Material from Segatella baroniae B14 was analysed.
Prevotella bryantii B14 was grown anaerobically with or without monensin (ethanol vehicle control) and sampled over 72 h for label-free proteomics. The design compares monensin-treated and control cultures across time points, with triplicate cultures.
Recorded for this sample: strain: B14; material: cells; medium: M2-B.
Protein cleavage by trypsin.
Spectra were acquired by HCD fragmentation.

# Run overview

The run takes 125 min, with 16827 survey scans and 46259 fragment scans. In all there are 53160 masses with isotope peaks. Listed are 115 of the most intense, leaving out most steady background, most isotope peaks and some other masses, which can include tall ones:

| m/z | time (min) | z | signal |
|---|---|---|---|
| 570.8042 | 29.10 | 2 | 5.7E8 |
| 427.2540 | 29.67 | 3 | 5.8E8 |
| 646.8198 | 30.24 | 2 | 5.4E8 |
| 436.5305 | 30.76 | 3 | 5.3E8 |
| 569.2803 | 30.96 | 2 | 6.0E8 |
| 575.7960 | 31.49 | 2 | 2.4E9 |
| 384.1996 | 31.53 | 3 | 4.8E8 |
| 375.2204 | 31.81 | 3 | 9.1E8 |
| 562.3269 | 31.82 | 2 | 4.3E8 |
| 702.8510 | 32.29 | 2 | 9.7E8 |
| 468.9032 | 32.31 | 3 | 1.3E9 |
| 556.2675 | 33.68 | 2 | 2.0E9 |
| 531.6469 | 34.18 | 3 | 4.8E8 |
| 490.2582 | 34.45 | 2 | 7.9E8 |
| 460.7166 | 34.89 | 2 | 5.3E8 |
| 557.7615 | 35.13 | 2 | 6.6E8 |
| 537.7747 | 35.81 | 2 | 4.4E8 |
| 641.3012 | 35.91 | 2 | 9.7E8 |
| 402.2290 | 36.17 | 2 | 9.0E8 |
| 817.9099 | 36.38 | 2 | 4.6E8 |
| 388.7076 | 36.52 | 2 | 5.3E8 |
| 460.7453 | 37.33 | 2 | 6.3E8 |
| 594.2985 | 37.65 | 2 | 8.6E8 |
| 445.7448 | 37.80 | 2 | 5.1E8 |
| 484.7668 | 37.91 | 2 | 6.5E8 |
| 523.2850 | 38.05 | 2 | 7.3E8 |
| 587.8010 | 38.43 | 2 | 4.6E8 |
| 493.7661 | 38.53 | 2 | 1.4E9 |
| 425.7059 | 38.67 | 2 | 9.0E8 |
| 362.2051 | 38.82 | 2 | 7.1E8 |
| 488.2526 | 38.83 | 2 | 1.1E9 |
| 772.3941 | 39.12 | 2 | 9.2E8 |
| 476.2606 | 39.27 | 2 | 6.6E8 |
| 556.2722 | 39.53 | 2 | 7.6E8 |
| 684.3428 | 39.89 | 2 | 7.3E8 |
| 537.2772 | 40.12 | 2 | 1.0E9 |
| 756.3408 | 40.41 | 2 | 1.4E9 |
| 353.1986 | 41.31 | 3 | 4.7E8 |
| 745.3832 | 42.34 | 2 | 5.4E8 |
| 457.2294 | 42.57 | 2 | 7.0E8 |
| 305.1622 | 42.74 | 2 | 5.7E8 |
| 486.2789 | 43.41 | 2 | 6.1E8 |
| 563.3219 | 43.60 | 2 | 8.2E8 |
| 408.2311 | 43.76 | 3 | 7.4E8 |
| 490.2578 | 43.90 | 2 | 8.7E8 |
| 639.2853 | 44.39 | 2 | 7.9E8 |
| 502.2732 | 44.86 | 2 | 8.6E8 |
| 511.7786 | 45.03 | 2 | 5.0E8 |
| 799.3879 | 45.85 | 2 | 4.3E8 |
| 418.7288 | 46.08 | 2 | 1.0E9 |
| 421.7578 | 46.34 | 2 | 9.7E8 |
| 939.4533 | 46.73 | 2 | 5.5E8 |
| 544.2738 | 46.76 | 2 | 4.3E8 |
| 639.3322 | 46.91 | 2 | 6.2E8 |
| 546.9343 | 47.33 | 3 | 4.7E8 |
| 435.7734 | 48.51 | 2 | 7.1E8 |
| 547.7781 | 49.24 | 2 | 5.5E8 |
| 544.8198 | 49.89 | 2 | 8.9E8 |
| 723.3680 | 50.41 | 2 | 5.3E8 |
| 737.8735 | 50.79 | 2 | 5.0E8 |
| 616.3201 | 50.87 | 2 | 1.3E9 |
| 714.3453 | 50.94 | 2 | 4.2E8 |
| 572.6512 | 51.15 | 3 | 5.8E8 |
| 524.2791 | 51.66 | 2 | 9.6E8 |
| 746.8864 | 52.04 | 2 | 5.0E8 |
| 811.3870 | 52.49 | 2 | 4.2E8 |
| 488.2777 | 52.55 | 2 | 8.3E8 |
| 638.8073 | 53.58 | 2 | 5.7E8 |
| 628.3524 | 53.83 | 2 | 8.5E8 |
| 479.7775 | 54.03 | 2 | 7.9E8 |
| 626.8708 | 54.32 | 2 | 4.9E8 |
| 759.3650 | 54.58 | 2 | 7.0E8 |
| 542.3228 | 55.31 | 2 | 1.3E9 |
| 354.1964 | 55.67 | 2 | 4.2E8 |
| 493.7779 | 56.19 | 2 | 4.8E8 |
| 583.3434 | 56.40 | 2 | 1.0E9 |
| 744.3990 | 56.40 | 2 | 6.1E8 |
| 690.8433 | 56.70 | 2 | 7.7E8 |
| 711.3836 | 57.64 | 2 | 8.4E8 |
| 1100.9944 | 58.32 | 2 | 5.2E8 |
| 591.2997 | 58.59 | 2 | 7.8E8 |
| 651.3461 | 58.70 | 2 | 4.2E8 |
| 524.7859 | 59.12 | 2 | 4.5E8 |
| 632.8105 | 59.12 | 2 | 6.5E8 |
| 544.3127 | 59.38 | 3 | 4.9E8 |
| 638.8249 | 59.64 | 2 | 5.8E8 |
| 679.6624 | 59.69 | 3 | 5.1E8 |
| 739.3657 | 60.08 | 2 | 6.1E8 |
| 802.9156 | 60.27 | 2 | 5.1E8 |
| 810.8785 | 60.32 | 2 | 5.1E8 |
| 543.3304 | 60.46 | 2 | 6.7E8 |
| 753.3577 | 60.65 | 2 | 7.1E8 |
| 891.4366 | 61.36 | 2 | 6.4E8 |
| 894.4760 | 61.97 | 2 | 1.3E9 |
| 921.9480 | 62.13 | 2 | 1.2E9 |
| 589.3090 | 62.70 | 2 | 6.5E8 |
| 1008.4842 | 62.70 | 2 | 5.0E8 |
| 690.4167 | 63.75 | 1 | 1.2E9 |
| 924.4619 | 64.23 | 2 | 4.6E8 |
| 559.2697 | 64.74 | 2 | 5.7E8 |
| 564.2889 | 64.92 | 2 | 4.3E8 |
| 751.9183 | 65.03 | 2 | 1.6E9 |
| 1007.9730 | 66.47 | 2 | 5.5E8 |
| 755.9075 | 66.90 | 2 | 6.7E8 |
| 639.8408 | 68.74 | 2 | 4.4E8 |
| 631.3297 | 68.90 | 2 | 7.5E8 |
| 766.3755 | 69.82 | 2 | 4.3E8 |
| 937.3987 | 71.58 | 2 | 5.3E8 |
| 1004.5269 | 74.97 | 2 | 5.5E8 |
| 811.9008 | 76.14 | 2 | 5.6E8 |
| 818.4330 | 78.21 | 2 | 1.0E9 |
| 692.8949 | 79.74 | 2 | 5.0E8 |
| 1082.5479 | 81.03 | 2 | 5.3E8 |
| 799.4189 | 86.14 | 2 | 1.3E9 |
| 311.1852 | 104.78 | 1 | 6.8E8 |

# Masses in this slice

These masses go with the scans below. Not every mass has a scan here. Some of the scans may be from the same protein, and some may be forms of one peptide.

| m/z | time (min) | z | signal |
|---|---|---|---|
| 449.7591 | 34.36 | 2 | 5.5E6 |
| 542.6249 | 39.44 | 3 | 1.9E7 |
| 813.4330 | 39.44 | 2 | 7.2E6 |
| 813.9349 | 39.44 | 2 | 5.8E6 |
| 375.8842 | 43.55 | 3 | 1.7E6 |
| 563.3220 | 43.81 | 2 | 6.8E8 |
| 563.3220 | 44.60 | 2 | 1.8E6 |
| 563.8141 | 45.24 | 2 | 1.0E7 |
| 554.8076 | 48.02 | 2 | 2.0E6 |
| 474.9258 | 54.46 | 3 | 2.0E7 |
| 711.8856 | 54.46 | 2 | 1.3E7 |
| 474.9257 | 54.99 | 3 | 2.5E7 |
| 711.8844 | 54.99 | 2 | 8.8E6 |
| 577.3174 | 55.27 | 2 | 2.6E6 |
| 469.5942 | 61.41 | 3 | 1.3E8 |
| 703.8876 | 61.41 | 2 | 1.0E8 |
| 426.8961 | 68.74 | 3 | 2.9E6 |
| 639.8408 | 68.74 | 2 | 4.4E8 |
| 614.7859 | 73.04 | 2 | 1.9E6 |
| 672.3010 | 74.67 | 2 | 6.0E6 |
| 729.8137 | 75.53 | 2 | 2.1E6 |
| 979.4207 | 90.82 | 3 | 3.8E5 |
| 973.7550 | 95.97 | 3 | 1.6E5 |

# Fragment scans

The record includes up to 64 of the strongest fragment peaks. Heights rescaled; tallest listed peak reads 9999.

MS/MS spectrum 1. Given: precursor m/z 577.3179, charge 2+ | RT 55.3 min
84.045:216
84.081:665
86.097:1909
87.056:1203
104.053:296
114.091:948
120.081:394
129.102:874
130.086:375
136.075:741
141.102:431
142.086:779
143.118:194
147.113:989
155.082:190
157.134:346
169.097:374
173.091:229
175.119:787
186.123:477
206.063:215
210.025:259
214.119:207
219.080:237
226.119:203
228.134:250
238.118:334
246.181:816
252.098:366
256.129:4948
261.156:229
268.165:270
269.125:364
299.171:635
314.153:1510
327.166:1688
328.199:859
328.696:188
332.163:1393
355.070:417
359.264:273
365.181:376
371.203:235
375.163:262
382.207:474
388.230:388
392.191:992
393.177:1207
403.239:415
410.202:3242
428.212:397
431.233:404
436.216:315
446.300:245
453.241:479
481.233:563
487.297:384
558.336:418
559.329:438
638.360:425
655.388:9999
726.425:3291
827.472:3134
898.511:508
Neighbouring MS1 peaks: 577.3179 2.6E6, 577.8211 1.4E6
Proposed peptide: (fo)-INATAPAVNVR
How sure: 90%
Peak annotations: 86.097: immonium L/I, 87.056: immonium N, 114.091: a1, 141.102: int. AP-CO, 142.086: b1, 155.082: int. AT-H2O, 169.097: int. AP, 173.091: int. AT, 175.119: y1, 186.123: int. VN-CO, 214.119: int. VN, 228.134: a2, 238.118: b2-H2O, 256.129: b2, 268.165: int. PAV, 299.171: a3, 327.166: b3, 328.199: y6++, 371.203: y3-NH3, 382.207: int. PAVN, 388.230: y3, 410.202: b4-H2O, 428.212: b4, 487.297: y4, 558.336: y5, 638.360: y6-NH3, 655.388: y6, 726.425: y7, 827.472: y8, 898.511: y9

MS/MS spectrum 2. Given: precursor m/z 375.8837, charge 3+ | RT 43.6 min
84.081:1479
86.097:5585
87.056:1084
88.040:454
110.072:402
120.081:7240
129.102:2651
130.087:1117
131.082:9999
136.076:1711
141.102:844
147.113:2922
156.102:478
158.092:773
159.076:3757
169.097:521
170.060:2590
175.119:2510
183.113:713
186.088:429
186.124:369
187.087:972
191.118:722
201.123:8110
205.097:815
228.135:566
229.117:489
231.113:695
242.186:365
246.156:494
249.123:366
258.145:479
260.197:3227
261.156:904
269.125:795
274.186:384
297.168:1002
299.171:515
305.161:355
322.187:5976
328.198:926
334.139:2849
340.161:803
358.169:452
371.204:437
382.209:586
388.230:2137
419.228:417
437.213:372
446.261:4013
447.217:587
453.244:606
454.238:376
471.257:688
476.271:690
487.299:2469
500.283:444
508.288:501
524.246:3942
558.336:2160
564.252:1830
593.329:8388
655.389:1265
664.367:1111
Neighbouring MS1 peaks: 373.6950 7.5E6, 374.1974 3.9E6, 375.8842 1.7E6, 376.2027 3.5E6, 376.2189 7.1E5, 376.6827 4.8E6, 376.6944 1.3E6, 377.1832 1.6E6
Compared with scan 1, the neutral mass is about 27.99 Da lighter. Shared peaks include that scan's y1, y3, y4, y5, y6 and y6++. Shifted by that mass: scan 1's b2 to 228.135, b3 to 299.171.
Proposed peptide: INATAPAVNVR
How sure: 99%
Peak annotations: 86.097: immonium L/I, 87.056: immonium N, 158.092: y1-NH3, 175.119: y1, 228.135: b2, 274.186: y2, 299.171: b3, 328.198: y6++, 371.204: y3-NH3, 382.209: b4-H2O, 388.230: y3, 453.244: b5-H2O, 471.257: b5, 487.299: y4, 558.336: y5, 655.389: y6

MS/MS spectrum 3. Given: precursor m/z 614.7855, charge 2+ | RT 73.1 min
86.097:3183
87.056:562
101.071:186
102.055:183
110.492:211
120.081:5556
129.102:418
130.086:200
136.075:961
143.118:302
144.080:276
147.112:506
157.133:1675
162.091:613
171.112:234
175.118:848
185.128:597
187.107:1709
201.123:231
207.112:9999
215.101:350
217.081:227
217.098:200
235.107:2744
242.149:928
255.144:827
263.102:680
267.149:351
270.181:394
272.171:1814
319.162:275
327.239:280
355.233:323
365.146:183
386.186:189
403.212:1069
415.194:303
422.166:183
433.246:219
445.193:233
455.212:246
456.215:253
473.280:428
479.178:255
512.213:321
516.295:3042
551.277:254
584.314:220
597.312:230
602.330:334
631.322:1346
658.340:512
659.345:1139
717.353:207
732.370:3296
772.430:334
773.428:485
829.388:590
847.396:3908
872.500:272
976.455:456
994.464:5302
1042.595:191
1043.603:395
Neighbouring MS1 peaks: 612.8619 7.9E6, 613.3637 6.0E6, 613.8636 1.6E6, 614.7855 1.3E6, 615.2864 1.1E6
Proposed peptide: SFFDTDLMPR
How sure: 99%
Peak annotations: 86.097: immonium L/I, 120.081: immonium F, 175.118: y1, 207.112: a2, 217.081: int. DT, 217.098: b2-H2O, 235.107: b2, 255.144: y2-NH3, 263.102: int. FD, 272.171: y2, 386.186: y3-NH3, 403.212: y3, 415.194: y7-H2O++, 445.193: int. DTDL, 479.178: int. FDTD, 516.295: y4, 631.322: y5, 732.370: y6, 829.388: y7-H2O, 847.396: y7, 976.455: y8-H2O, 994.464: y8

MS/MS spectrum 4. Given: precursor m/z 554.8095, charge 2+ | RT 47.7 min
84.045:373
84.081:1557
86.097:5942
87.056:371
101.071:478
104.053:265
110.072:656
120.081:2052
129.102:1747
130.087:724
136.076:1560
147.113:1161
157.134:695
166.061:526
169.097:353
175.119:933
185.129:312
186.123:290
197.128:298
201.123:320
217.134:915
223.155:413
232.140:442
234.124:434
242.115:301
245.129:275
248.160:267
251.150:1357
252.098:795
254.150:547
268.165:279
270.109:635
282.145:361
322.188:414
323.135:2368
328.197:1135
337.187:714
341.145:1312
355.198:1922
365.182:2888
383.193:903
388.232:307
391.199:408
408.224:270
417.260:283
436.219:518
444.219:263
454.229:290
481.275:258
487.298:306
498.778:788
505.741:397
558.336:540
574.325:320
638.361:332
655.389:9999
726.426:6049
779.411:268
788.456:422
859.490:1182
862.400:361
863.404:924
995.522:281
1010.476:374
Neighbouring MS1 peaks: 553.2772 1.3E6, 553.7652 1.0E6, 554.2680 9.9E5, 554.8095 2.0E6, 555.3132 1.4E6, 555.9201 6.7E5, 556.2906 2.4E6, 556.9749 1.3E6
Relative to scan 2, the neutral mass is about 17.02 Da lighter. The peaks in common include that scan's y1, y3, y4, y5, y6 and y6++. Shifted by that mass: that scan's b3 to 282.145, b5 to 454.229.
Proposed peptide: IN(-nh3)ATAPAVNVR
How sure: 70%
Not ruled out: anything else (confidence 30%)
Peak annotations: 86.097: immonium L/I, 87.056: immonium N, 169.097: int. AP, 175.119: y1, 252.098: int. N(-nh3)AT-H2O, 254.150: a3, 268.165: int. PAV, 270.109: int. N(-nh3)AT, 282.145: b3, 328.197: y6++, 341.145: int. N(-nh3)ATA, 355.198: a4, 365.182: b4-H2O, 383.193: b4, 388.232: y3, 436.219: b5-H2O, 454.229: b5, 481.275: int. PAVNV, 487.298: y4, 558.336: y5, 638.361: y6-NH3, 655.389: y6, 726.426: y7, 995.522: y10

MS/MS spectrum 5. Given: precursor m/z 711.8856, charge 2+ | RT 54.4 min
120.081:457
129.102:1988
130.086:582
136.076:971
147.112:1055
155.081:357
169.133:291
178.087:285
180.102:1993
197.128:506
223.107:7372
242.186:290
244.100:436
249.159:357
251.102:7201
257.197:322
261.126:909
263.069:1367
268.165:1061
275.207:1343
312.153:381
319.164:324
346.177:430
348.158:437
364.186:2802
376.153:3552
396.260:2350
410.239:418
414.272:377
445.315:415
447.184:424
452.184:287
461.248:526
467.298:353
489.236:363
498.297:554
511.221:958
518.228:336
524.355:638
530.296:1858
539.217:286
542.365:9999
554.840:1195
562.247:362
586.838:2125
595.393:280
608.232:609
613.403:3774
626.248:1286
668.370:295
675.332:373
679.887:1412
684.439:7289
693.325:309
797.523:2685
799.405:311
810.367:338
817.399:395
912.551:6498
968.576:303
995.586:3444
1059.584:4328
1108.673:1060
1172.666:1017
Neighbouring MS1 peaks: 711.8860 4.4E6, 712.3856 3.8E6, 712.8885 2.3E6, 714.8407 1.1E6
Proposed peptide: SYIM(ox)DIAAPGLKK
How sure: 99%
Peak annotations: 129.102: y1-H2O, 130.086: y1-NH3, 136.076: immonium Y, 147.112: y1, 155.081: int. PG, 223.107: a2, 242.186: int. LK, 251.102: b2, 257.197: y2-H2O, 261.126: int. IM(ox), 263.069: int. M(ox)D, 268.165: int. PGL, 275.207: y2, 346.177: b3-H2O, 364.186: b3, 376.153: int. IM(ox)D, 396.260: int. PGLK, 445.315: y4, 489.236: int. IM(ox)DI, 498.297: y10-CH4SO++, 511.221: b4, 530.296: y10++, 539.217: int. YIM(ox)D, 542.365: y5, 554.840: y11-CH4SO++, 562.247: b5-CH4SO, 586.838: y11++, 608.232: b5-H2O, 613.403: y6, 626.248: b5, 668.370: y12++, 675.332: b6-CH4SO, 679.887: precursor-CH4SO++, 684.439: y7, 797.523: y8, 810.367: b7, 912.551: y9, 995.586: y10-CH4SO, 1059.584: y10, 1108.673: y11-CH4SO, 1172.666: y11

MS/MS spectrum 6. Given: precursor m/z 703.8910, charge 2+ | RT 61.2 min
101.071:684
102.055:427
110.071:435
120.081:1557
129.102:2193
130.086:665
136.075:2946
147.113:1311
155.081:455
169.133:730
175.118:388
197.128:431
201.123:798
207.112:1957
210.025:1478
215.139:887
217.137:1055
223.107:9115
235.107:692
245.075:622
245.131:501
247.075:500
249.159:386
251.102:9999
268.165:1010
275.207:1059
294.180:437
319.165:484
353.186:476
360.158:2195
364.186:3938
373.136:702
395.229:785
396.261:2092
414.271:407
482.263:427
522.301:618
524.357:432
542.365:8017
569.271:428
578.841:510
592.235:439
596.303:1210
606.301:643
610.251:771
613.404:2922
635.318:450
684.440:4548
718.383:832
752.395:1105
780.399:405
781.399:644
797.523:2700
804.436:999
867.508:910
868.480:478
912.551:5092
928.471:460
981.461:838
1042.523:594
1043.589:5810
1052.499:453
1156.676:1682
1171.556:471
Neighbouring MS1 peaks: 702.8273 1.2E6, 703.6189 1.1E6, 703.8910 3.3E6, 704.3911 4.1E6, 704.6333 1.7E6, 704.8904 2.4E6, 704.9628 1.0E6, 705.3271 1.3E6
Against scan 5, the neutral mass is about 15.99 Da lighter. Recurring here: that scan's b3, y1, y2, y5, y6, y7, y8 and y9. Shifted by that mass, divided by the ion's charge: scan 5's b5 to 610.251, y10 to 1043.589, y10++ to 522.301, y11 to 1156.676, y11++ to 578.841.
Proposed peptide: SYIMDIAAPGLKK
How sure: 99%
Peak annotations: 129.102: y1-H2O, 130.086: y1-NH3, 136.075: immonium Y, 147.113: y1, 155.081: int. PG, 217.137: int. IM-CO, 223.107: a2, 245.131: int. IM, 247.075: int. MD, 251.102: b2, 268.165: int. PGL, 275.207: y2, 360.158: int. IMD, 364.186: b3, 396.261: int. PGLK, 522.301: y10++, 542.365: y5, 578.841: y11++, 610.251: b5, 613.404: y6, 684.440: y7, 797.523: y8, 912.551: y9, 1043.589: y10, 1156.676: y11

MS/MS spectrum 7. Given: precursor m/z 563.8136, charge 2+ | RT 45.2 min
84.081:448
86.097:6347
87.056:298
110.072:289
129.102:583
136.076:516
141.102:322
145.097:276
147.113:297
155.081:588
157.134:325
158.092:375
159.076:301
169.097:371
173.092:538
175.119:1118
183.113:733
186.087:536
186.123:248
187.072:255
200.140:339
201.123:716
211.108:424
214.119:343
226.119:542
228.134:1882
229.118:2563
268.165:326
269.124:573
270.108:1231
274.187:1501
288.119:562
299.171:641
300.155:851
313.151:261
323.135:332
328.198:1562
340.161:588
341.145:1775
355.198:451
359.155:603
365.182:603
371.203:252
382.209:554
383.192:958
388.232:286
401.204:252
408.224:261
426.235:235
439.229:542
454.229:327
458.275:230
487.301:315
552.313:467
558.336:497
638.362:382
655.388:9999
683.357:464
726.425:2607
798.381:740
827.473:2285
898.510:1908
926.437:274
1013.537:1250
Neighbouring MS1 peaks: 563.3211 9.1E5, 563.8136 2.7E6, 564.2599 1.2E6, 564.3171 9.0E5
Relative to scan 2, the neutral mass is about 0.98 Da heavier. Recurring here: scan 2's y1, y2, y3, y4, y5, y6 and y6++. Moved by the same mass: that scan's b2 to 229.118, b3 to 300.155.
Proposed peptide: IN(deam)ATAPAVNVR
How sure: 99%
Peak annotations: 86.097: immonium L/I, 87.056: immonium N, 141.102: int. AP-CO, 145.097: int. AT-CO, 155.081: int. AT-H2O, 158.092: y1-NH3, 159.076: int. N(deam)A-CO, 169.097: int. AP, 173.092: int. AT, 175.119: y1, 186.123: int. VN-CO, 187.072: int. N(deam)A, 201.123: a2, 211.108: b2-H2O, 214.119: int. VN, 229.118: b2, 268.165: int. PAV, 270.108: int. N(deam)AT-H2O, 274.187: y2, 288.119: int. N(deam)AT, 300.155: b3, 328.198: y6++, 359.155: int. N(deam)ATA, 371.203: y3-NH3, 382.209: int. PAVN, 383.192: b4-H2O, 388.232: y3, 401.204: b4, 454.229: b5-H2O, 487.301: y4, 558.336: y5, 638.362: y6-NH3, 655.388: y6, 726.425: y7, 827.473: y8, 898.510: y9, 1013.537: y10

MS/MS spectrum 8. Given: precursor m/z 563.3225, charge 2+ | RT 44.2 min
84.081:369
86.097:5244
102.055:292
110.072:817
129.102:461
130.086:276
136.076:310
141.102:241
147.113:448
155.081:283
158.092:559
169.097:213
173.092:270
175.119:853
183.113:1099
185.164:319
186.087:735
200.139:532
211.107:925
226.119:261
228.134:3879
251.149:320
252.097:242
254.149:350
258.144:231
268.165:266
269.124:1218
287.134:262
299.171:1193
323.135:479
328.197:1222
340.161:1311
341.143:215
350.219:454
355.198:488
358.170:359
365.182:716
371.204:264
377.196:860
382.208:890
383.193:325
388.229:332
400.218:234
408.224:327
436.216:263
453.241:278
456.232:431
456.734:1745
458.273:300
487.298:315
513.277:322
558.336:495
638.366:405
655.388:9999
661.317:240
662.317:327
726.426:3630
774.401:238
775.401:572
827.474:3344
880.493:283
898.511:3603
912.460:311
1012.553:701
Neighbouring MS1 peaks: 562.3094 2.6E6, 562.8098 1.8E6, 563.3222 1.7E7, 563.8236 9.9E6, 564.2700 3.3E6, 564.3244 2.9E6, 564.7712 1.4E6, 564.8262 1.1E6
Same neutral mass as scan 2, at another charge. The peaks in common include scan 2's b2, b3, y1, y3, y4, y5, y6 and y6++.
Proposed peptide: INATAPAVNVR
How sure: 99%
Peak annotations: 86.097: immonium L/I, 141.102: int. AP-CO, 155.081: int. AT-H2O, 158.092: y1-NH3, 169.097: int. AP, 173.092: int. AT, 175.119: y1, 186.087: int. NA, 200.139: a2, 211.107: b2-NH3, 228.134: b2, 268.165: int. PAV, 269.124: int. NAT-H2O, 287.134: int. NAT, 299.171: b3, 328.197: y6++, 358.170: int. NATA, 371.204: y3-NH3, 382.208: b4-H2O, 383.193: b4-NH3, 388.229: y3, 400.218: b4, 453.241: b5-H2O, 487.298: y4, 558.336: y5, 638.366: y6-NH3, 655.388: y6, 726.426: y7, 827.474: y8, 880.493: y9-H2O, 898.511: y9, 1012.553: y10

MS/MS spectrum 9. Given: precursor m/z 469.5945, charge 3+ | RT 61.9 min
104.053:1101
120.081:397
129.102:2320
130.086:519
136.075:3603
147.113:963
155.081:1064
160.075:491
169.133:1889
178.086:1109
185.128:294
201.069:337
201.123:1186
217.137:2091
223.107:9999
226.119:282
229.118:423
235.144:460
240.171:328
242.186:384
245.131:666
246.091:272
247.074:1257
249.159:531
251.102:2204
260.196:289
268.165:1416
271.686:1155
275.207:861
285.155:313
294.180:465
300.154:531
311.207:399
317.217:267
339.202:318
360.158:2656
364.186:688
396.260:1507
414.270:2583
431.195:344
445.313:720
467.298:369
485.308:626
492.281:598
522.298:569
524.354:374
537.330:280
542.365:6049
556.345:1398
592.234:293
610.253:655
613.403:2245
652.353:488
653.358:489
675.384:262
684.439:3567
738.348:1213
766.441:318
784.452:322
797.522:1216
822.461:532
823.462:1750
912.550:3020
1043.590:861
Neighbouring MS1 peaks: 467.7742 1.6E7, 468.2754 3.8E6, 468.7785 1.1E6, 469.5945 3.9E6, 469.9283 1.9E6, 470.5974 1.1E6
The same neutral mass as scan 6, at another charge. Recurring here: that scan's y2, y5, y6, y7, y8, y9, y10 and y10++.
Proposed peptide: SYIMDIAAPGLKK
How sure: 99%
Peak annotations: 104.053: immonium M, 129.102: y1-H2O, 130.086: y1-NH3, 136.075: immonium Y, 147.113: y1, 155.081: int. PG, 185.128: int. IA, 201.123: int. DI-CO, 217.137: int. IM-CO, 223.107: a2, 226.119: int. APG, 229.118: int. DI, 242.186: int. LK, 245.131: int. IM, 247.074: int. MD, 251.102: b2, 268.165: int. PGL, 271.686: y5++, 275.207: y2, 300.154: int. DIA, 339.202: int. APGL, 360.158: int. IMD, 364.186: b3, 396.260: int. PGLK, 431.195: int. MDIA, 445.313: y4, 522.298: y10++, 542.365: y5, 610.253: b5, 613.403: y6, 684.439: y7, 797.522: y8, 912.550: y9, 1043.590: y10

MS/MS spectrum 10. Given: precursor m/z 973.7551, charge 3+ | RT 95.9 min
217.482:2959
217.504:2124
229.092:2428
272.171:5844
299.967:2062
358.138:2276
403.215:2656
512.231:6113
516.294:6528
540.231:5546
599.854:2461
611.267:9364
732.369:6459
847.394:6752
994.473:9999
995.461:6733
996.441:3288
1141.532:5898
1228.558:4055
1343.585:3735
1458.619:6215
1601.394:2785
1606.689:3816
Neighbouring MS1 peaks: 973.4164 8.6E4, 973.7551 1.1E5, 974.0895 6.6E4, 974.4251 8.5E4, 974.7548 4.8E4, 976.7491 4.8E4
Proposed peptide: NNEQNWLNNWFDDSFFDTDLMPR isolated at M+1
How sure: 90%
Peak annotations: 229.092: b2, 272.171: y2, 358.138: b3, 403.215: y3, 516.294: y4, 732.369: y6, 847.394: y7, 994.473: y8, 1141.532: y9, 1228.558: y10, 1343.585: y11, 1458.619: y12

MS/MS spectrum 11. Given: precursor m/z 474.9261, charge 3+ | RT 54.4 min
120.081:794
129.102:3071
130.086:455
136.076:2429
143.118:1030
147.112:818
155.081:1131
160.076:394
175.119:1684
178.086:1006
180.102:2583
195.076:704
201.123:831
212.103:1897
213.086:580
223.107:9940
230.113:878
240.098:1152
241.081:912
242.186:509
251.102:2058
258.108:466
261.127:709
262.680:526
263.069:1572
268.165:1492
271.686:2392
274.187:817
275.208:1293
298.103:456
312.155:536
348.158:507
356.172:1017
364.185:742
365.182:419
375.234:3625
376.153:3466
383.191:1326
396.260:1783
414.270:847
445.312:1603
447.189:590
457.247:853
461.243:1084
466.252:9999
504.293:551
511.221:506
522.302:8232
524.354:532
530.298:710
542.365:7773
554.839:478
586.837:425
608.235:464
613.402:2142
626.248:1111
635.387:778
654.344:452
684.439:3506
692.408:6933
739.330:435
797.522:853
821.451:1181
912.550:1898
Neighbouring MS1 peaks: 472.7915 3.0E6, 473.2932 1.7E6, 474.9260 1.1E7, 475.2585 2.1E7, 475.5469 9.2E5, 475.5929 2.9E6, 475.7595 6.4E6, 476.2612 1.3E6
Same neutral mass as scan 5, at another charge and at about the same time. Shared peaks include that scan's y4, y5, y6, y7, y8, y9, y10++ and y11++.
Proposed peptide: SYIM(ox)DIAAPGLKK
How sure: 99%
Peak annotations: 129.102: y1-H2O, 130.086: y1-NH3, 136.076: immonium Y, 147.112: y1, 223.107: a2, 251.102: b2, 268.165: int. PGL, 271.686: y5++, 275.208: y2, 364.185: b3, 376.153: int. IM(ox)D, 396.260: int. PGLK, 445.312: y4, 447.189: int. M(ox)DIA, 511.221: b4, 530.298: y10++, 542.365: y5, 554.839: y11-CH4SO++, 586.837: y11++, 608.235: b5-H2O, 613.402: y6, 626.248: b5, 684.439: y7, 739.330: b6, 797.522: y8, 912.550: y9
Likely interfering peptide: QEGLFTVR [z=2] - 175.119: y1, 258.108: b2, 274.187: y2, 375.234: y3, 522.302: y4, 635.387: y5, 692.408: y6, 821.451: y7

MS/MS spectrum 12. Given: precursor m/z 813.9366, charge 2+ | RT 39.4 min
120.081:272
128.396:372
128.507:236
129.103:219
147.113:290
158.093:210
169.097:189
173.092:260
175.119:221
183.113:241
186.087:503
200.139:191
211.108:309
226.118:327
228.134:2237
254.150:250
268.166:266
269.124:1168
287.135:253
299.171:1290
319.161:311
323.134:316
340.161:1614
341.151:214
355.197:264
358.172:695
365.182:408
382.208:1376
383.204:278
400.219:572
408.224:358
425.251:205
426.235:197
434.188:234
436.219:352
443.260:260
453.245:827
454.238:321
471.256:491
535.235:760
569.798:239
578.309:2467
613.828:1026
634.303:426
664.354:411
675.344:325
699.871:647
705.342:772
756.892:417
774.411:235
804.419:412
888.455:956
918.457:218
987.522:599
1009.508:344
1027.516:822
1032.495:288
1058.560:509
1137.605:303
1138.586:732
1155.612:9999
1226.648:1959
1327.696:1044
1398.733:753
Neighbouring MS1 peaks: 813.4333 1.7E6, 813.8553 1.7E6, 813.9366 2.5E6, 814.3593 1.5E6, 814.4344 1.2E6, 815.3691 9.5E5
Proposed peptide: INATAPAVNVRENEK isolated at M+1
How sure: 99%
Peak annotations: 129.103: y1-H2O, 147.113: y1, 158.093: int. NA-CO, 169.097: int. AP, 173.092: int. AT, 186.087: int. NA, 200.139: a2, 211.108: b2-NH3, 228.134: b2, 268.166: int. PAV, 269.124: int. NAT-H2O, 287.135: int. NAT, 299.171: b3, 358.172: int. NATA, 382.208: b4-H2O, 400.219: b4, 436.219: y7-NH3++, 443.260: a5, 453.245: b5-H2O, 471.256: b5, 569.798: y10-NH3++, 578.309: y10++, 613.828: y11++, 664.354: y12++, 675.344: y5, 699.871: y13++, 756.892: y14++, 774.411: y6, 888.455: y7, 987.522: y8, 1058.560: y9, 1137.605: y10-H2O, 1138.586: y10-NH3, 1155.612: y10, 1226.648: y11, 1327.696: y12, 1398.733: y13

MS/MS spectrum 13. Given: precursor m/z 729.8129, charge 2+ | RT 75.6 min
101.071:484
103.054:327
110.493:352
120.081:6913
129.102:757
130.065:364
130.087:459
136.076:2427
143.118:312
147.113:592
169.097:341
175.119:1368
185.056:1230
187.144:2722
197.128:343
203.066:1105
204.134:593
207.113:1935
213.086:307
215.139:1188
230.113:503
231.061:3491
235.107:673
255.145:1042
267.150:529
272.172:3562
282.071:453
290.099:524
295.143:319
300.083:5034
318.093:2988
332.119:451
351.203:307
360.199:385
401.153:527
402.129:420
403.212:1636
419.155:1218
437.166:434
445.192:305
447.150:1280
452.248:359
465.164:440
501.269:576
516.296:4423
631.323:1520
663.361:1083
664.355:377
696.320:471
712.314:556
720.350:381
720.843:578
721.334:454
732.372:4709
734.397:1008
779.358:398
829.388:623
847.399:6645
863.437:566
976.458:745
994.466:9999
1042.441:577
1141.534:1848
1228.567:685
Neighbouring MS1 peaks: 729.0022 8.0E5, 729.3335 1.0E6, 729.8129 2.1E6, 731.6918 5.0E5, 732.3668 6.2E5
Relative to scan 3, the neutral mass is about 230.05 Da heavier. Recurring here: scan 3's y1, y2, y3, y4, y5, y6, y7 and y8. Moved by the same mass: scan 3's b2 to 465.164 (b4 here).
Proposed peptide: DDSFFDTDLMPR
How sure: 99%
Peak annotations: 120.081: immonium F, 175.119: y1, 203.066: a2, 207.113: int. SF-CO, 231.061: b2, 235.107: int. SF, 255.145: y2-NH3, 267.150: int. FF-CO, 272.172: y2, 290.099: a3, 295.143: int. FF, 300.083: b3-H2O, 318.093: b3, 403.212: y3, 437.166: a4, 445.192: int. DTDL, 447.150: b4-H2O, 465.164: b4, 516.296: y4, 631.323: y5, 732.372: y6, 829.388: y7-H2O, 847.399: y7, 976.458: y8-H2O, 994.466: y8, 1141.534: y9, 1228.567: y10

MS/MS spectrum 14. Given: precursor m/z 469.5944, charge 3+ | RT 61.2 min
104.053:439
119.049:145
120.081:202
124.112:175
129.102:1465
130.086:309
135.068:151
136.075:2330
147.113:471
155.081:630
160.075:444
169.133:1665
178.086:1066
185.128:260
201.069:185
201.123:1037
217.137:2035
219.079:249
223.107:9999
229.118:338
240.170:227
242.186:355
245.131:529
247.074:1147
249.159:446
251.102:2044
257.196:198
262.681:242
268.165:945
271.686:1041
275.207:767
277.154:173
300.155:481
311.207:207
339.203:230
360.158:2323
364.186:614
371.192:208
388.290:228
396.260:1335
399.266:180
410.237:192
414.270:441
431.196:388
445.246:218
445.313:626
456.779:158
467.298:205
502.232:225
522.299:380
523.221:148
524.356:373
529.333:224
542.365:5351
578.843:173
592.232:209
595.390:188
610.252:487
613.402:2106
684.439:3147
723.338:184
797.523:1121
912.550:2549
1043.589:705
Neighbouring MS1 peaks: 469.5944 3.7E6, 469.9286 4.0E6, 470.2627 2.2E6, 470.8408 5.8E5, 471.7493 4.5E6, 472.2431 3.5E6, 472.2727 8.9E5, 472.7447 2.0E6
Same precursor as scan 9. Recurring here: that scan's y5, y5++, y6, y7, y8, y9, y10 and y10++.
Proposed peptide: SYIMDIAAPGLKK
How sure: 99%
Peak annotations: 104.053: immonium M, 129.102: y1-H2O, 130.086: y1-NH3, 136.075: immonium Y, 147.113: y1, 155.081: int. PG, 185.128: int. IA, 201.123: int. DI-CO, 217.137: int. IM-CO, 219.079: int. MD-CO, 223.107: a2, 229.118: int. DI, 242.186: int. LK, 245.131: int. IM, 247.074: int. MD, 249.159: int. YI-CO, 251.102: b2, 257.196: y2-H2O, 268.165: int. PGL, 271.686: y5++, 275.207: y2, 277.154: int. YI, 300.155: int. DIA, 339.203: int. APGL, 360.158: int. IMD, 364.186: b3, 371.192: int. DIAA, 388.290: y3, 396.260: int. PGLK, 399.266: y8++, 431.196: int. MDIA, 445.313: y4, 456.779: y9++, 522.299: y10++, 523.221: int. YIMD, 542.365: y5, 578.843: y11++, 610.252: b5, 613.402: y6, 684.439: y7, 723.338: b6, 797.523: y8, 912.550: y9, 1043.589: y10

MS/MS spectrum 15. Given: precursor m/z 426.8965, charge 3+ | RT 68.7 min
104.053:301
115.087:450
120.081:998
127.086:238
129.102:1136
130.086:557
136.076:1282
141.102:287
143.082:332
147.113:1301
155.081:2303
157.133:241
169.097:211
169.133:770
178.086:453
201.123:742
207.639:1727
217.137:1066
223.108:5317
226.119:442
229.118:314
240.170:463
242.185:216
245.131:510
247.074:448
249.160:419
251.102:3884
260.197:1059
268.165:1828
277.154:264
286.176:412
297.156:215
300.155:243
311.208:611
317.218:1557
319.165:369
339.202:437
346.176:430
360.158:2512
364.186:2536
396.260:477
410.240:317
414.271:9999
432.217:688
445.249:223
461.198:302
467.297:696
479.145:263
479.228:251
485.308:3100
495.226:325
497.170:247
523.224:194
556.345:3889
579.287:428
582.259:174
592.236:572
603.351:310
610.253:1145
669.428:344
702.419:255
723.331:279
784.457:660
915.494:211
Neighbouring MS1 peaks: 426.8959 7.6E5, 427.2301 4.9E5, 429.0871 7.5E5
Against scan 14, the neutral mass is about 128.09 Da lighter. Recurring here: that scan's b2, b3, b5, b6 and y1. Shifted by that mass, divided by the ion's charge: scan 14's y3 to 260.197 (y2 here), y4 to 317.218 (y3 here), y5 to 414.271 (y4 here), y5++ to 207.639 (y4++ here), y6 to 485.308 (y5 here).
Proposed peptide: SYIMDIAAPGLK
How sure: 99%
Peak annotations: 104.053: immonium M, 115.087: int. AA-CO, 127.086: int. PG-CO, 129.102: y1-H2O, 130.086: y1-NH3, 136.076: immonium Y, 141.102: int. AP-CO, 143.082: int. AA, 147.113: y1, 155.081: int. PG, 169.097: int. AP, 201.123: int. DI-CO, 207.639: y4++, 217.137: int. IM-CO, 223.108: a2, 226.119: int. APG, 229.118: int. DI, 242.185: y2-H2O, 245.131: int. IM, 247.074: int. MD, 249.160: int. YI-CO, 251.102: b2, 260.197: y2, 268.165: int. PGL, 277.154: int. YI, 297.156: int. AAPG, 300.155: int. DIA, 317.218: y3, 339.202: int. APGL, 346.176: b3-H2O, 360.158: int. IMD, 364.186: b3, 396.260: y4-H2O, 414.271: y4, 485.308: y5, 495.226: b4, 523.224: int. YIMD, 556.345: y6, 582.259: a5, 610.253: b5, 669.428: y7, 723.331: b6, 784.457: y8, 915.494: y9

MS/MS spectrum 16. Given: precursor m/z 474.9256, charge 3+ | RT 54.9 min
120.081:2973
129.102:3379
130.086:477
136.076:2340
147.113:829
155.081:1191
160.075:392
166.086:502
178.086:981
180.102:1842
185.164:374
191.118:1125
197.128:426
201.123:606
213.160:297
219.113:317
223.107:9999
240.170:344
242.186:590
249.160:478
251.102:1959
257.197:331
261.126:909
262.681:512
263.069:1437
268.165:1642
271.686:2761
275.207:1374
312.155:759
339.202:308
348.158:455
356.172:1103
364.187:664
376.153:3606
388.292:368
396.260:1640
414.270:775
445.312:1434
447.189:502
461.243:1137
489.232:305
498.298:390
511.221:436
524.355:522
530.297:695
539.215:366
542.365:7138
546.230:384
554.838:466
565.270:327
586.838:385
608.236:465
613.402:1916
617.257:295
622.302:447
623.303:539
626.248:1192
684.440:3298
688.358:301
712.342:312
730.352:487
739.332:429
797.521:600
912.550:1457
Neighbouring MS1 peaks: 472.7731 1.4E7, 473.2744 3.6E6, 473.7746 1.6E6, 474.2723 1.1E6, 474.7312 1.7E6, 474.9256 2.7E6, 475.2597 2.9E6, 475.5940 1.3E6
The same precursor as scan 11 and at about the same time. The peaks in common include that scan's y5, y5++, y6, y7, y8, y9, y10++ and y11++.
Proposed peptide: SYIM(ox)DIAAPGLKK
How sure: 99%
Peak annotations: 129.102: y1-H2O, 130.086: y1-NH3, 136.076: immonium Y, 147.113: y1, 155.081: int. PG, 223.107: a2, 242.186: int. LK, 251.102: b2, 257.197: y2-H2O, 261.126: int. IM(ox), 263.069: int. M(ox)D, 268.165: int. PGL, 271.686: y5++, 275.207: y2, 339.202: int. APGL, 364.187: b3, 376.153: int. IM(ox)D, 388.292: y3, 396.260: int. PGLK, 445.312: y4, 447.189: int. M(ox)DIA, 498.298: y10-CH4SO++, 511.221: b4, 530.297: y10++, 539.215: int. YIM(ox)D, 542.365: y5, 554.838: y11-CH4SO++, 586.838: y11++, 608.236: b5-H2O, 613.402: y6, 626.248: b5, 684.440: y7, 739.332: b6, 797.521: y8, 912.550: y9

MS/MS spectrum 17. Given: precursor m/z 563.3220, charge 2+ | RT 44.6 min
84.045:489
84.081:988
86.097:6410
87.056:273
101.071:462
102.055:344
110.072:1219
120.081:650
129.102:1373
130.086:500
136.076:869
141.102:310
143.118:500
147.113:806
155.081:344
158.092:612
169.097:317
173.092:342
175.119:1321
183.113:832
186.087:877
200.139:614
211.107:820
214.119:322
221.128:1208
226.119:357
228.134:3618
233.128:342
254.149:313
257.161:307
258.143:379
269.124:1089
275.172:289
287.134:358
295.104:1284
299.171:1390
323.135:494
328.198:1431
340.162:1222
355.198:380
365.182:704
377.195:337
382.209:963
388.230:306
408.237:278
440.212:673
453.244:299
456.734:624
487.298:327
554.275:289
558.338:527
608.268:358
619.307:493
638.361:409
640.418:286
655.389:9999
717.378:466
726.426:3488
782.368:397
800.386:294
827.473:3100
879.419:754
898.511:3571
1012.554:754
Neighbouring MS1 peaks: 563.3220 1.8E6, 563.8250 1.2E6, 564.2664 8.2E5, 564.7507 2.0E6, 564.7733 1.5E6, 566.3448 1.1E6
The same neutral mass as scan 2, at another charge. Recurring here: scan 2's b2, b3, y1, y3, y4, y5, y6 and y6++.
Proposed peptide: INATAPAVNVR
How sure: 99%
Peak annotations: 86.097: immonium L/I, 87.056: immonium N, 141.102: int. AP-CO, 155.081: int. AT-H2O, 158.092: y1-NH3, 169.097: int. AP, 173.092: int. AT, 175.119: y1, 186.087: int. NA, 200.139: a2, 211.107: b2-NH3, 214.119: int. VN, 228.134: b2, 257.161: y2-NH3, 269.124: int. NAT-H2O, 287.134: int. NAT, 299.171: b3, 328.198: y6++, 382.209: b4-H2O, 388.230: y3, 453.244: b5-H2O, 487.298: y4, 558.338: y5, 638.361: y6-NH3, 655.389: y6, 726.426: y7, 827.473: y8, 898.511: y9, 1012.554: y10

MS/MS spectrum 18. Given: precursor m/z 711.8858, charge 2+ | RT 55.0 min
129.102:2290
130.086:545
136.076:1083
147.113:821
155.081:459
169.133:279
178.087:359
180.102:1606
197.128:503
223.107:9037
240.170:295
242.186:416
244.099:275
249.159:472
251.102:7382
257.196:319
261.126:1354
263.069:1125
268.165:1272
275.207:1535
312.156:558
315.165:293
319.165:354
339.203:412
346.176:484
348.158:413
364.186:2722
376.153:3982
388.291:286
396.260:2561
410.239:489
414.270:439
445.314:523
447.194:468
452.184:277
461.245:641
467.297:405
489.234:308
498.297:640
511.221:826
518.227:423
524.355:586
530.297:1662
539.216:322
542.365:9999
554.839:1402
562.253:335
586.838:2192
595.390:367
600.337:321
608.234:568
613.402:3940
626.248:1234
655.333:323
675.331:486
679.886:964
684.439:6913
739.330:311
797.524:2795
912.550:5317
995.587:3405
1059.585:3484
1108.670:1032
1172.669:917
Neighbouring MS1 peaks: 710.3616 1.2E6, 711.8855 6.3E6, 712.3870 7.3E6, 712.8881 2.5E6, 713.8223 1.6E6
Same precursor as scan 5. Shared peaks include that scan's y6, y7, y8, y9, y10, y10++, y11 and y11++.
Proposed peptide: SYIM(ox)DIAAPGLKK
How sure: 99%
Peak annotations: 129.102: y1-H2O, 130.086: y1-NH3, 136.076: immonium Y, 147.113: y1, 155.081: int. PG, 223.107: a2, 242.186: int. LK, 251.102: b2, 257.196: y2-H2O, 261.126: int. IM(ox), 263.069: int. M(ox)D, 268.165: int. PGL, 275.207: y2, 339.203: int. APGL, 346.176: b3-H2O, 364.186: b3, 376.153: int. IM(ox)D, 388.291: y3, 396.260: int. PGLK, 445.314: y4, 447.194: int. M(ox)DIA, 489.234: int. IM(ox)DI, 498.297: y10-CH4SO++, 511.221: b4, 530.297: y10++, 539.216: int. YIM(ox)D, 542.365: y5, 554.839: y11-CH4SO++, 562.253: b5-CH4SO, 586.838: y11++, 608.234: b5-H2O, 613.402: y6, 626.248: b5, 675.331: b6-CH4SO, 679.886: precursor-CH4SO++, 684.439: y7, 739.330: b6, 797.524: y8, 912.550: y9, 995.587: y10-CH4SO, 1059.585: y10, 1108.670: y11-CH4SO, 1172.669: y11

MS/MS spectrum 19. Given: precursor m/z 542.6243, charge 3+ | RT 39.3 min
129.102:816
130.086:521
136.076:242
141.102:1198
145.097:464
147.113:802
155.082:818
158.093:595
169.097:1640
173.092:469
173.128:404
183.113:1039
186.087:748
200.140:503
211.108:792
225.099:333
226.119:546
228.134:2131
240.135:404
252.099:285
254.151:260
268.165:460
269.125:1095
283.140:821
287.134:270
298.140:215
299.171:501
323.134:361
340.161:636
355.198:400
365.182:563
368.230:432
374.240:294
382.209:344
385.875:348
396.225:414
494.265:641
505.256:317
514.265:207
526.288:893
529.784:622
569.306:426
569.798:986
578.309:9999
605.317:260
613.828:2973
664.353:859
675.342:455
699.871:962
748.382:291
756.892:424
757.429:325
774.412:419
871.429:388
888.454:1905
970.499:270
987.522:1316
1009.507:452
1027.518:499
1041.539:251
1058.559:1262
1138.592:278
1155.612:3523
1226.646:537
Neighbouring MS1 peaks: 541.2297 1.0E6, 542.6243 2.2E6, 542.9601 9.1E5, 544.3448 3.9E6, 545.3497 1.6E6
Against scan 8, this peptide measures about 500.22 Da heavier. Recurring here: that scan's b2 and b3. Shifted by that mass: scan 8's y1 to 675.342 (y5 here), y3 to 888.454 (y7 here), y4 to 987.522 (y8 here), y5 to 1058.559 (y9 here), y6 to 1155.612 (y10 here).
Proposed peptide: INATAPAVNVRENEK
How sure: 99%
Peak annotations: 129.102: y1-H2O, 130.086: y1-NH3, 141.102: int. AP-CO, 145.097: int. AT-CO, 147.113: y1, 155.082: int. AT-H2O, 158.093: int. NA-CO, 169.097: int. AP, 173.092: int. AT, 186.087: int. NA, 200.140: a2, 211.108: b2-NH3, 228.134: b2, 240.135: int. APA, 268.165: int. PAV, 269.125: int. NAT-H2O, 287.134: int. NAT, 299.171: b3, 382.209: b4-H2O, 494.265: y8++, 529.784: y9++, 569.306: y10-H2O++, 569.798: y10-NH3++, 578.309: y10++, 605.317: y11-NH3++, 613.828: y11++, 664.353: y12++, 675.342: y5, 699.871: y13++, 748.382: y14-NH3++, 756.892: y14++, 774.412: y6, 871.429: y7-NH3, 888.454: y7, 970.499: y8-NH3, 987.522: y8, 1041.539: y9-NH3, 1058.559: y9, 1138.592: y10-NH3, 1155.612: y10, 1226.646: y11

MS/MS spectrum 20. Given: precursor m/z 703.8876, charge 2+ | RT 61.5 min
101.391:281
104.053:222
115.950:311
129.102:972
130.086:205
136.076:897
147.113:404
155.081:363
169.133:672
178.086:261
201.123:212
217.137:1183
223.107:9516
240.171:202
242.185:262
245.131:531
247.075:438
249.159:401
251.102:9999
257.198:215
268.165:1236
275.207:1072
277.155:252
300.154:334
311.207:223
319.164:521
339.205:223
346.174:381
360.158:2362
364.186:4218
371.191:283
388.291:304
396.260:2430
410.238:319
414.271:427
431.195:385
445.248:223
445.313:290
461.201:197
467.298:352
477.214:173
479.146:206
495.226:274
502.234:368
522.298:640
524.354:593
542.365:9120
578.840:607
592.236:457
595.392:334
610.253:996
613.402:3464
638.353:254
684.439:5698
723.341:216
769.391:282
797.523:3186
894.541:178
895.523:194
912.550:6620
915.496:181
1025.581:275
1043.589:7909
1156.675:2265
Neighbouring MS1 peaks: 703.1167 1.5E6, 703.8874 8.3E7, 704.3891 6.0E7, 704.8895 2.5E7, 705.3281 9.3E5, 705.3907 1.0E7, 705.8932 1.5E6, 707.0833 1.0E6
Same neutral mass as scan 14, at another charge and at about the same time. Shared peaks include scan 14's y5, y6, y7, y8, y9, y10, y10++ and y11++.
Proposed peptide: SYIMDIAAPGLKK
How sure: 99%
Peak annotations: 104.053: immonium M, 129.102: y1-H2O, 130.086: y1-NH3, 136.076: immonium Y, 147.113: y1, 155.081: int. PG, 217.137: int. IM-CO, 223.107: a2, 242.185: int. LK, 245.131: int. IM, 247.075: int. MD, 249.159: int. YI-CO, 251.102: b2, 257.198: y2-H2O, 268.165: int. PGL, 275.207: y2, 277.155: int. YI, 300.154: int. DIA, 339.205: int. APGL, 346.174: b3-H2O, 360.158: int. IMD, 364.186: b3, 371.191: int. DIAA, 388.291: y3, 396.260: int. PGLK, 431.195: int. MDIA, 445.313: y4, 477.214: b4-H2O, 495.226: b4, 522.298: y10++, 542.365: y5, 578.840: y11++, 610.253: b5, 613.402: y6, 684.439: y7, 723.341: b6, 797.523: y8, 894.541: y9-H2O, 895.523: y9-NH3, 912.550: y9, 1025.581: y10-H2O, 1043.589: y10, 1156.675: y11

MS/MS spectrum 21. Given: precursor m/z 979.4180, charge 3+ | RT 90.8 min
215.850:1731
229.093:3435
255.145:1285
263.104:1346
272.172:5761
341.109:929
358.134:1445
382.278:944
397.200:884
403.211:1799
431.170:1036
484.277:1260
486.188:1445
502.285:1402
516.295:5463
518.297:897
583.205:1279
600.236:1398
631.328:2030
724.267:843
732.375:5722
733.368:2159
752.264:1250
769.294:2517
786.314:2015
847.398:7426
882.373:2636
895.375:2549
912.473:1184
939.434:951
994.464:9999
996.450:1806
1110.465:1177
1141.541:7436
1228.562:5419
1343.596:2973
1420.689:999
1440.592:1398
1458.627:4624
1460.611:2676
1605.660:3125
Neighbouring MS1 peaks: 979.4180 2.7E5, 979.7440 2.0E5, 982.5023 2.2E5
Proposed peptide: NNEQNWLNNW(ox)FDDSFFDTDLMPR isolated at M+2
How sure: 95%
Peak annotations: 229.093: b2, 255.145: y2-NH3, 263.104: int. FD, 272.172: y2, 341.109: b3-NH3, 358.134: b3, 403.211: y3, 431.170: int. NNW(ox), 486.188: b4, 516.295: y4, 583.205: b5-NH3, 600.236: b5, 631.328: y5, 732.375: y6, 769.294: b6-NH3, 786.314: b6, 847.398: y7, 882.373: b7-NH3, 895.375: y14-H2O++, 994.464: y8, 1110.465: b9-NH3, 1141.541: y9, 1228.562: y10, 1343.596: y11, 1440.592: y12-H2O, 1458.627: y12

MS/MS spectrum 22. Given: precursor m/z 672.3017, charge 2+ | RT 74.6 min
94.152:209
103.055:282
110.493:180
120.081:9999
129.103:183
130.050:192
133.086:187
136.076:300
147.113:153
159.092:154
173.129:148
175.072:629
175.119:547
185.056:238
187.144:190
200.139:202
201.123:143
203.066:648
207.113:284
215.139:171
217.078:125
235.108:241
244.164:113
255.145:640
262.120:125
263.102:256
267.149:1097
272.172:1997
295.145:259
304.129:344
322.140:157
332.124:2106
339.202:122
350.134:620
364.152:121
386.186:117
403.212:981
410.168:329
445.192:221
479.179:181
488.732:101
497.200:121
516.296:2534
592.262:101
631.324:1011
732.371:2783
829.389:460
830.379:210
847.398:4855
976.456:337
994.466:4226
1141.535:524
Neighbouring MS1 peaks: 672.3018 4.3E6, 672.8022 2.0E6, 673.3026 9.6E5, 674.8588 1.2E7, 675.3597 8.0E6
Relative to scan 13, the neutral mass is about 115.02 Da lighter. The peaks in common include scan 13's y2, y3, y4, y5, y6, y7, y8 and y9. Moved by the same mass: scan 13's b3 to 203.066 (b2 here), b4 to 350.134 (b3 here).
Proposed peptide: DSFFDTDLMPR
How sure: 99%
Peak annotations: 120.081: immonium F, 175.072: a2, 175.119: y1, 185.056: b2-H2O, 203.066: b2, 207.113: int. SF-CO, 235.108: int. SF, 255.145: y2-NH3, 263.102: int. FD, 267.149: int. FF-CO, 272.172: y2, 295.145: int. FF, 322.140: a3, 332.124: b3-H2O, 350.134: b3, 364.152: int. FDT, 386.186: y3-NH3, 403.212: y3, 410.168: int. FFD, 445.192: int. DTDL, 479.179: int. FDTD, 488.732: y8-H2O++, 497.200: b4, 516.296: y4, 631.324: y5, 732.371: y6, 829.389: y7-H2O, 830.379: y7-NH3, 847.398: y7, 976.456: y8-H2O, 994.466: y8, 1141.535: y9

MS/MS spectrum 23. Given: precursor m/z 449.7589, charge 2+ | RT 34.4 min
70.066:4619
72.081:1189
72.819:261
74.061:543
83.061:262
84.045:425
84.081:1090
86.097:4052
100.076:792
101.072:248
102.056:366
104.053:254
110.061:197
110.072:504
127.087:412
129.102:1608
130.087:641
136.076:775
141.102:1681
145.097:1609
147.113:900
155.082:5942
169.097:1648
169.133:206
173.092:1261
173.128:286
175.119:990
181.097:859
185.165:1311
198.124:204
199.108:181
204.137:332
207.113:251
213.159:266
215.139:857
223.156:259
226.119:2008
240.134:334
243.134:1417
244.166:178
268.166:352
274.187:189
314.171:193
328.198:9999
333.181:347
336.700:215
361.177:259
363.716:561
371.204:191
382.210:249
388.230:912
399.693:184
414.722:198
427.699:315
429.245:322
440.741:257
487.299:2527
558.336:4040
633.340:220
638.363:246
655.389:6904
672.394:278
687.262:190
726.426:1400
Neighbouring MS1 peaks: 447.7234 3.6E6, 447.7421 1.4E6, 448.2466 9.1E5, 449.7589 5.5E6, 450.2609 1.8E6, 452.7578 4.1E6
Against scan 2, the neutral mass is about 227.13 Da lighter. Recurring here: that scan's y1, y2, y3, y4, y5, y6 and y6++.
Proposed peptide: ATAPAVNVR
How sure: 99%
Peak annotations: 70.066: immonium P, 72.081: immonium V, 74.061: immonium T, 141.102: int. AP-CO, 145.097: a2, 155.082: b2-H2O, 169.097: int. AP, 173.092: b2, 175.119: y1, 226.119: b3-H2O, 240.134: int. APA, 268.166: int. PAV, 274.187: y2, 328.198: y6++, 363.716: y7++, 371.204: y3-NH3, 382.210: int. PAVN, 388.230: y3, 487.299: y4, 558.336: y5, 638.363: y6-NH3, 655.389: y6, 726.426: y7

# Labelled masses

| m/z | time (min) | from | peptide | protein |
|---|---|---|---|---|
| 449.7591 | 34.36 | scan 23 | ATAPAVNVR | hsp20 |
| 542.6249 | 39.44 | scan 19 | INATAPAVNVRENEK | hsp20 |
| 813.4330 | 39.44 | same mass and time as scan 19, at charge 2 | INATAPAVNVRENEK | hsp20 |
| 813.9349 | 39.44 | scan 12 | INATAPAVNVRENEK isolated at M+1 | hsp20 |
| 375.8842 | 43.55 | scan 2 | INATAPAVNVR | hsp20 |
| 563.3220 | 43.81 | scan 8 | INATAPAVNVR | hsp20 |
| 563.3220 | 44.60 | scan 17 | INATAPAVNVR | hsp20 |
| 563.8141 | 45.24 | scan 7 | IN(deam)ATAPAVNVR | hsp20 |
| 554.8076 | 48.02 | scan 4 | IN(-nh3)ATAPAVNVR (uncertain) | hsp20, if the peptide is right |
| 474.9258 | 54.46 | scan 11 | SYIM(ox)DIAAPGLKK | hsp20 |
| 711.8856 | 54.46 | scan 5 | SYIM(ox)DIAAPGLKK | hsp20 |
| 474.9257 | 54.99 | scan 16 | SYIM(ox)DIAAPGLKK | hsp20 |
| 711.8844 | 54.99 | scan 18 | SYIM(ox)DIAAPGLKK | hsp20 |
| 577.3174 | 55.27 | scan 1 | (fo)-INATAPAVNVR | hsp20 |
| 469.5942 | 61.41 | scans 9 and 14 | SYIMDIAAPGLKK | hsp20 |
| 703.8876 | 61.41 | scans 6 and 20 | SYIMDIAAPGLKK | hsp20 |
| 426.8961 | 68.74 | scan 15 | SYIMDIAAPGLK | hsp20 |
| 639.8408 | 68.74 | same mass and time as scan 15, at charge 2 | SYIMDIAAPGLK | hsp20 |
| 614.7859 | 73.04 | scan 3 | SFFDTDLMPR | hsp20 |
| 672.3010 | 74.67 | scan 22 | DSFFDTDLMPR | hsp20 |
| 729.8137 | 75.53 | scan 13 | DDSFFDTDLMPR | hsp20 |
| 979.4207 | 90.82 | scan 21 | NNEQNWLNNW(ox)FDDSFFDTDLMPR isolated at M+2 | hsp20 |
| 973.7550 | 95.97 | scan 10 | NNEQNWLNNWFDDSFFDTDLMPR isolated at M+1 | hsp20 |

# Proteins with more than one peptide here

- Scans 1, 2, 3, 5, 6, 7, 8, 9, 10, 11, 12, 13, 14, 15, 16, 17, 18, 19, 20, 21, 22 and 23: 9 peptides of Small heat shock protein (hsp20, D8DTJ5, Segatella baroniae). These scans cover residues 7-57 of its 145 residues. Scan 4 may belong here too.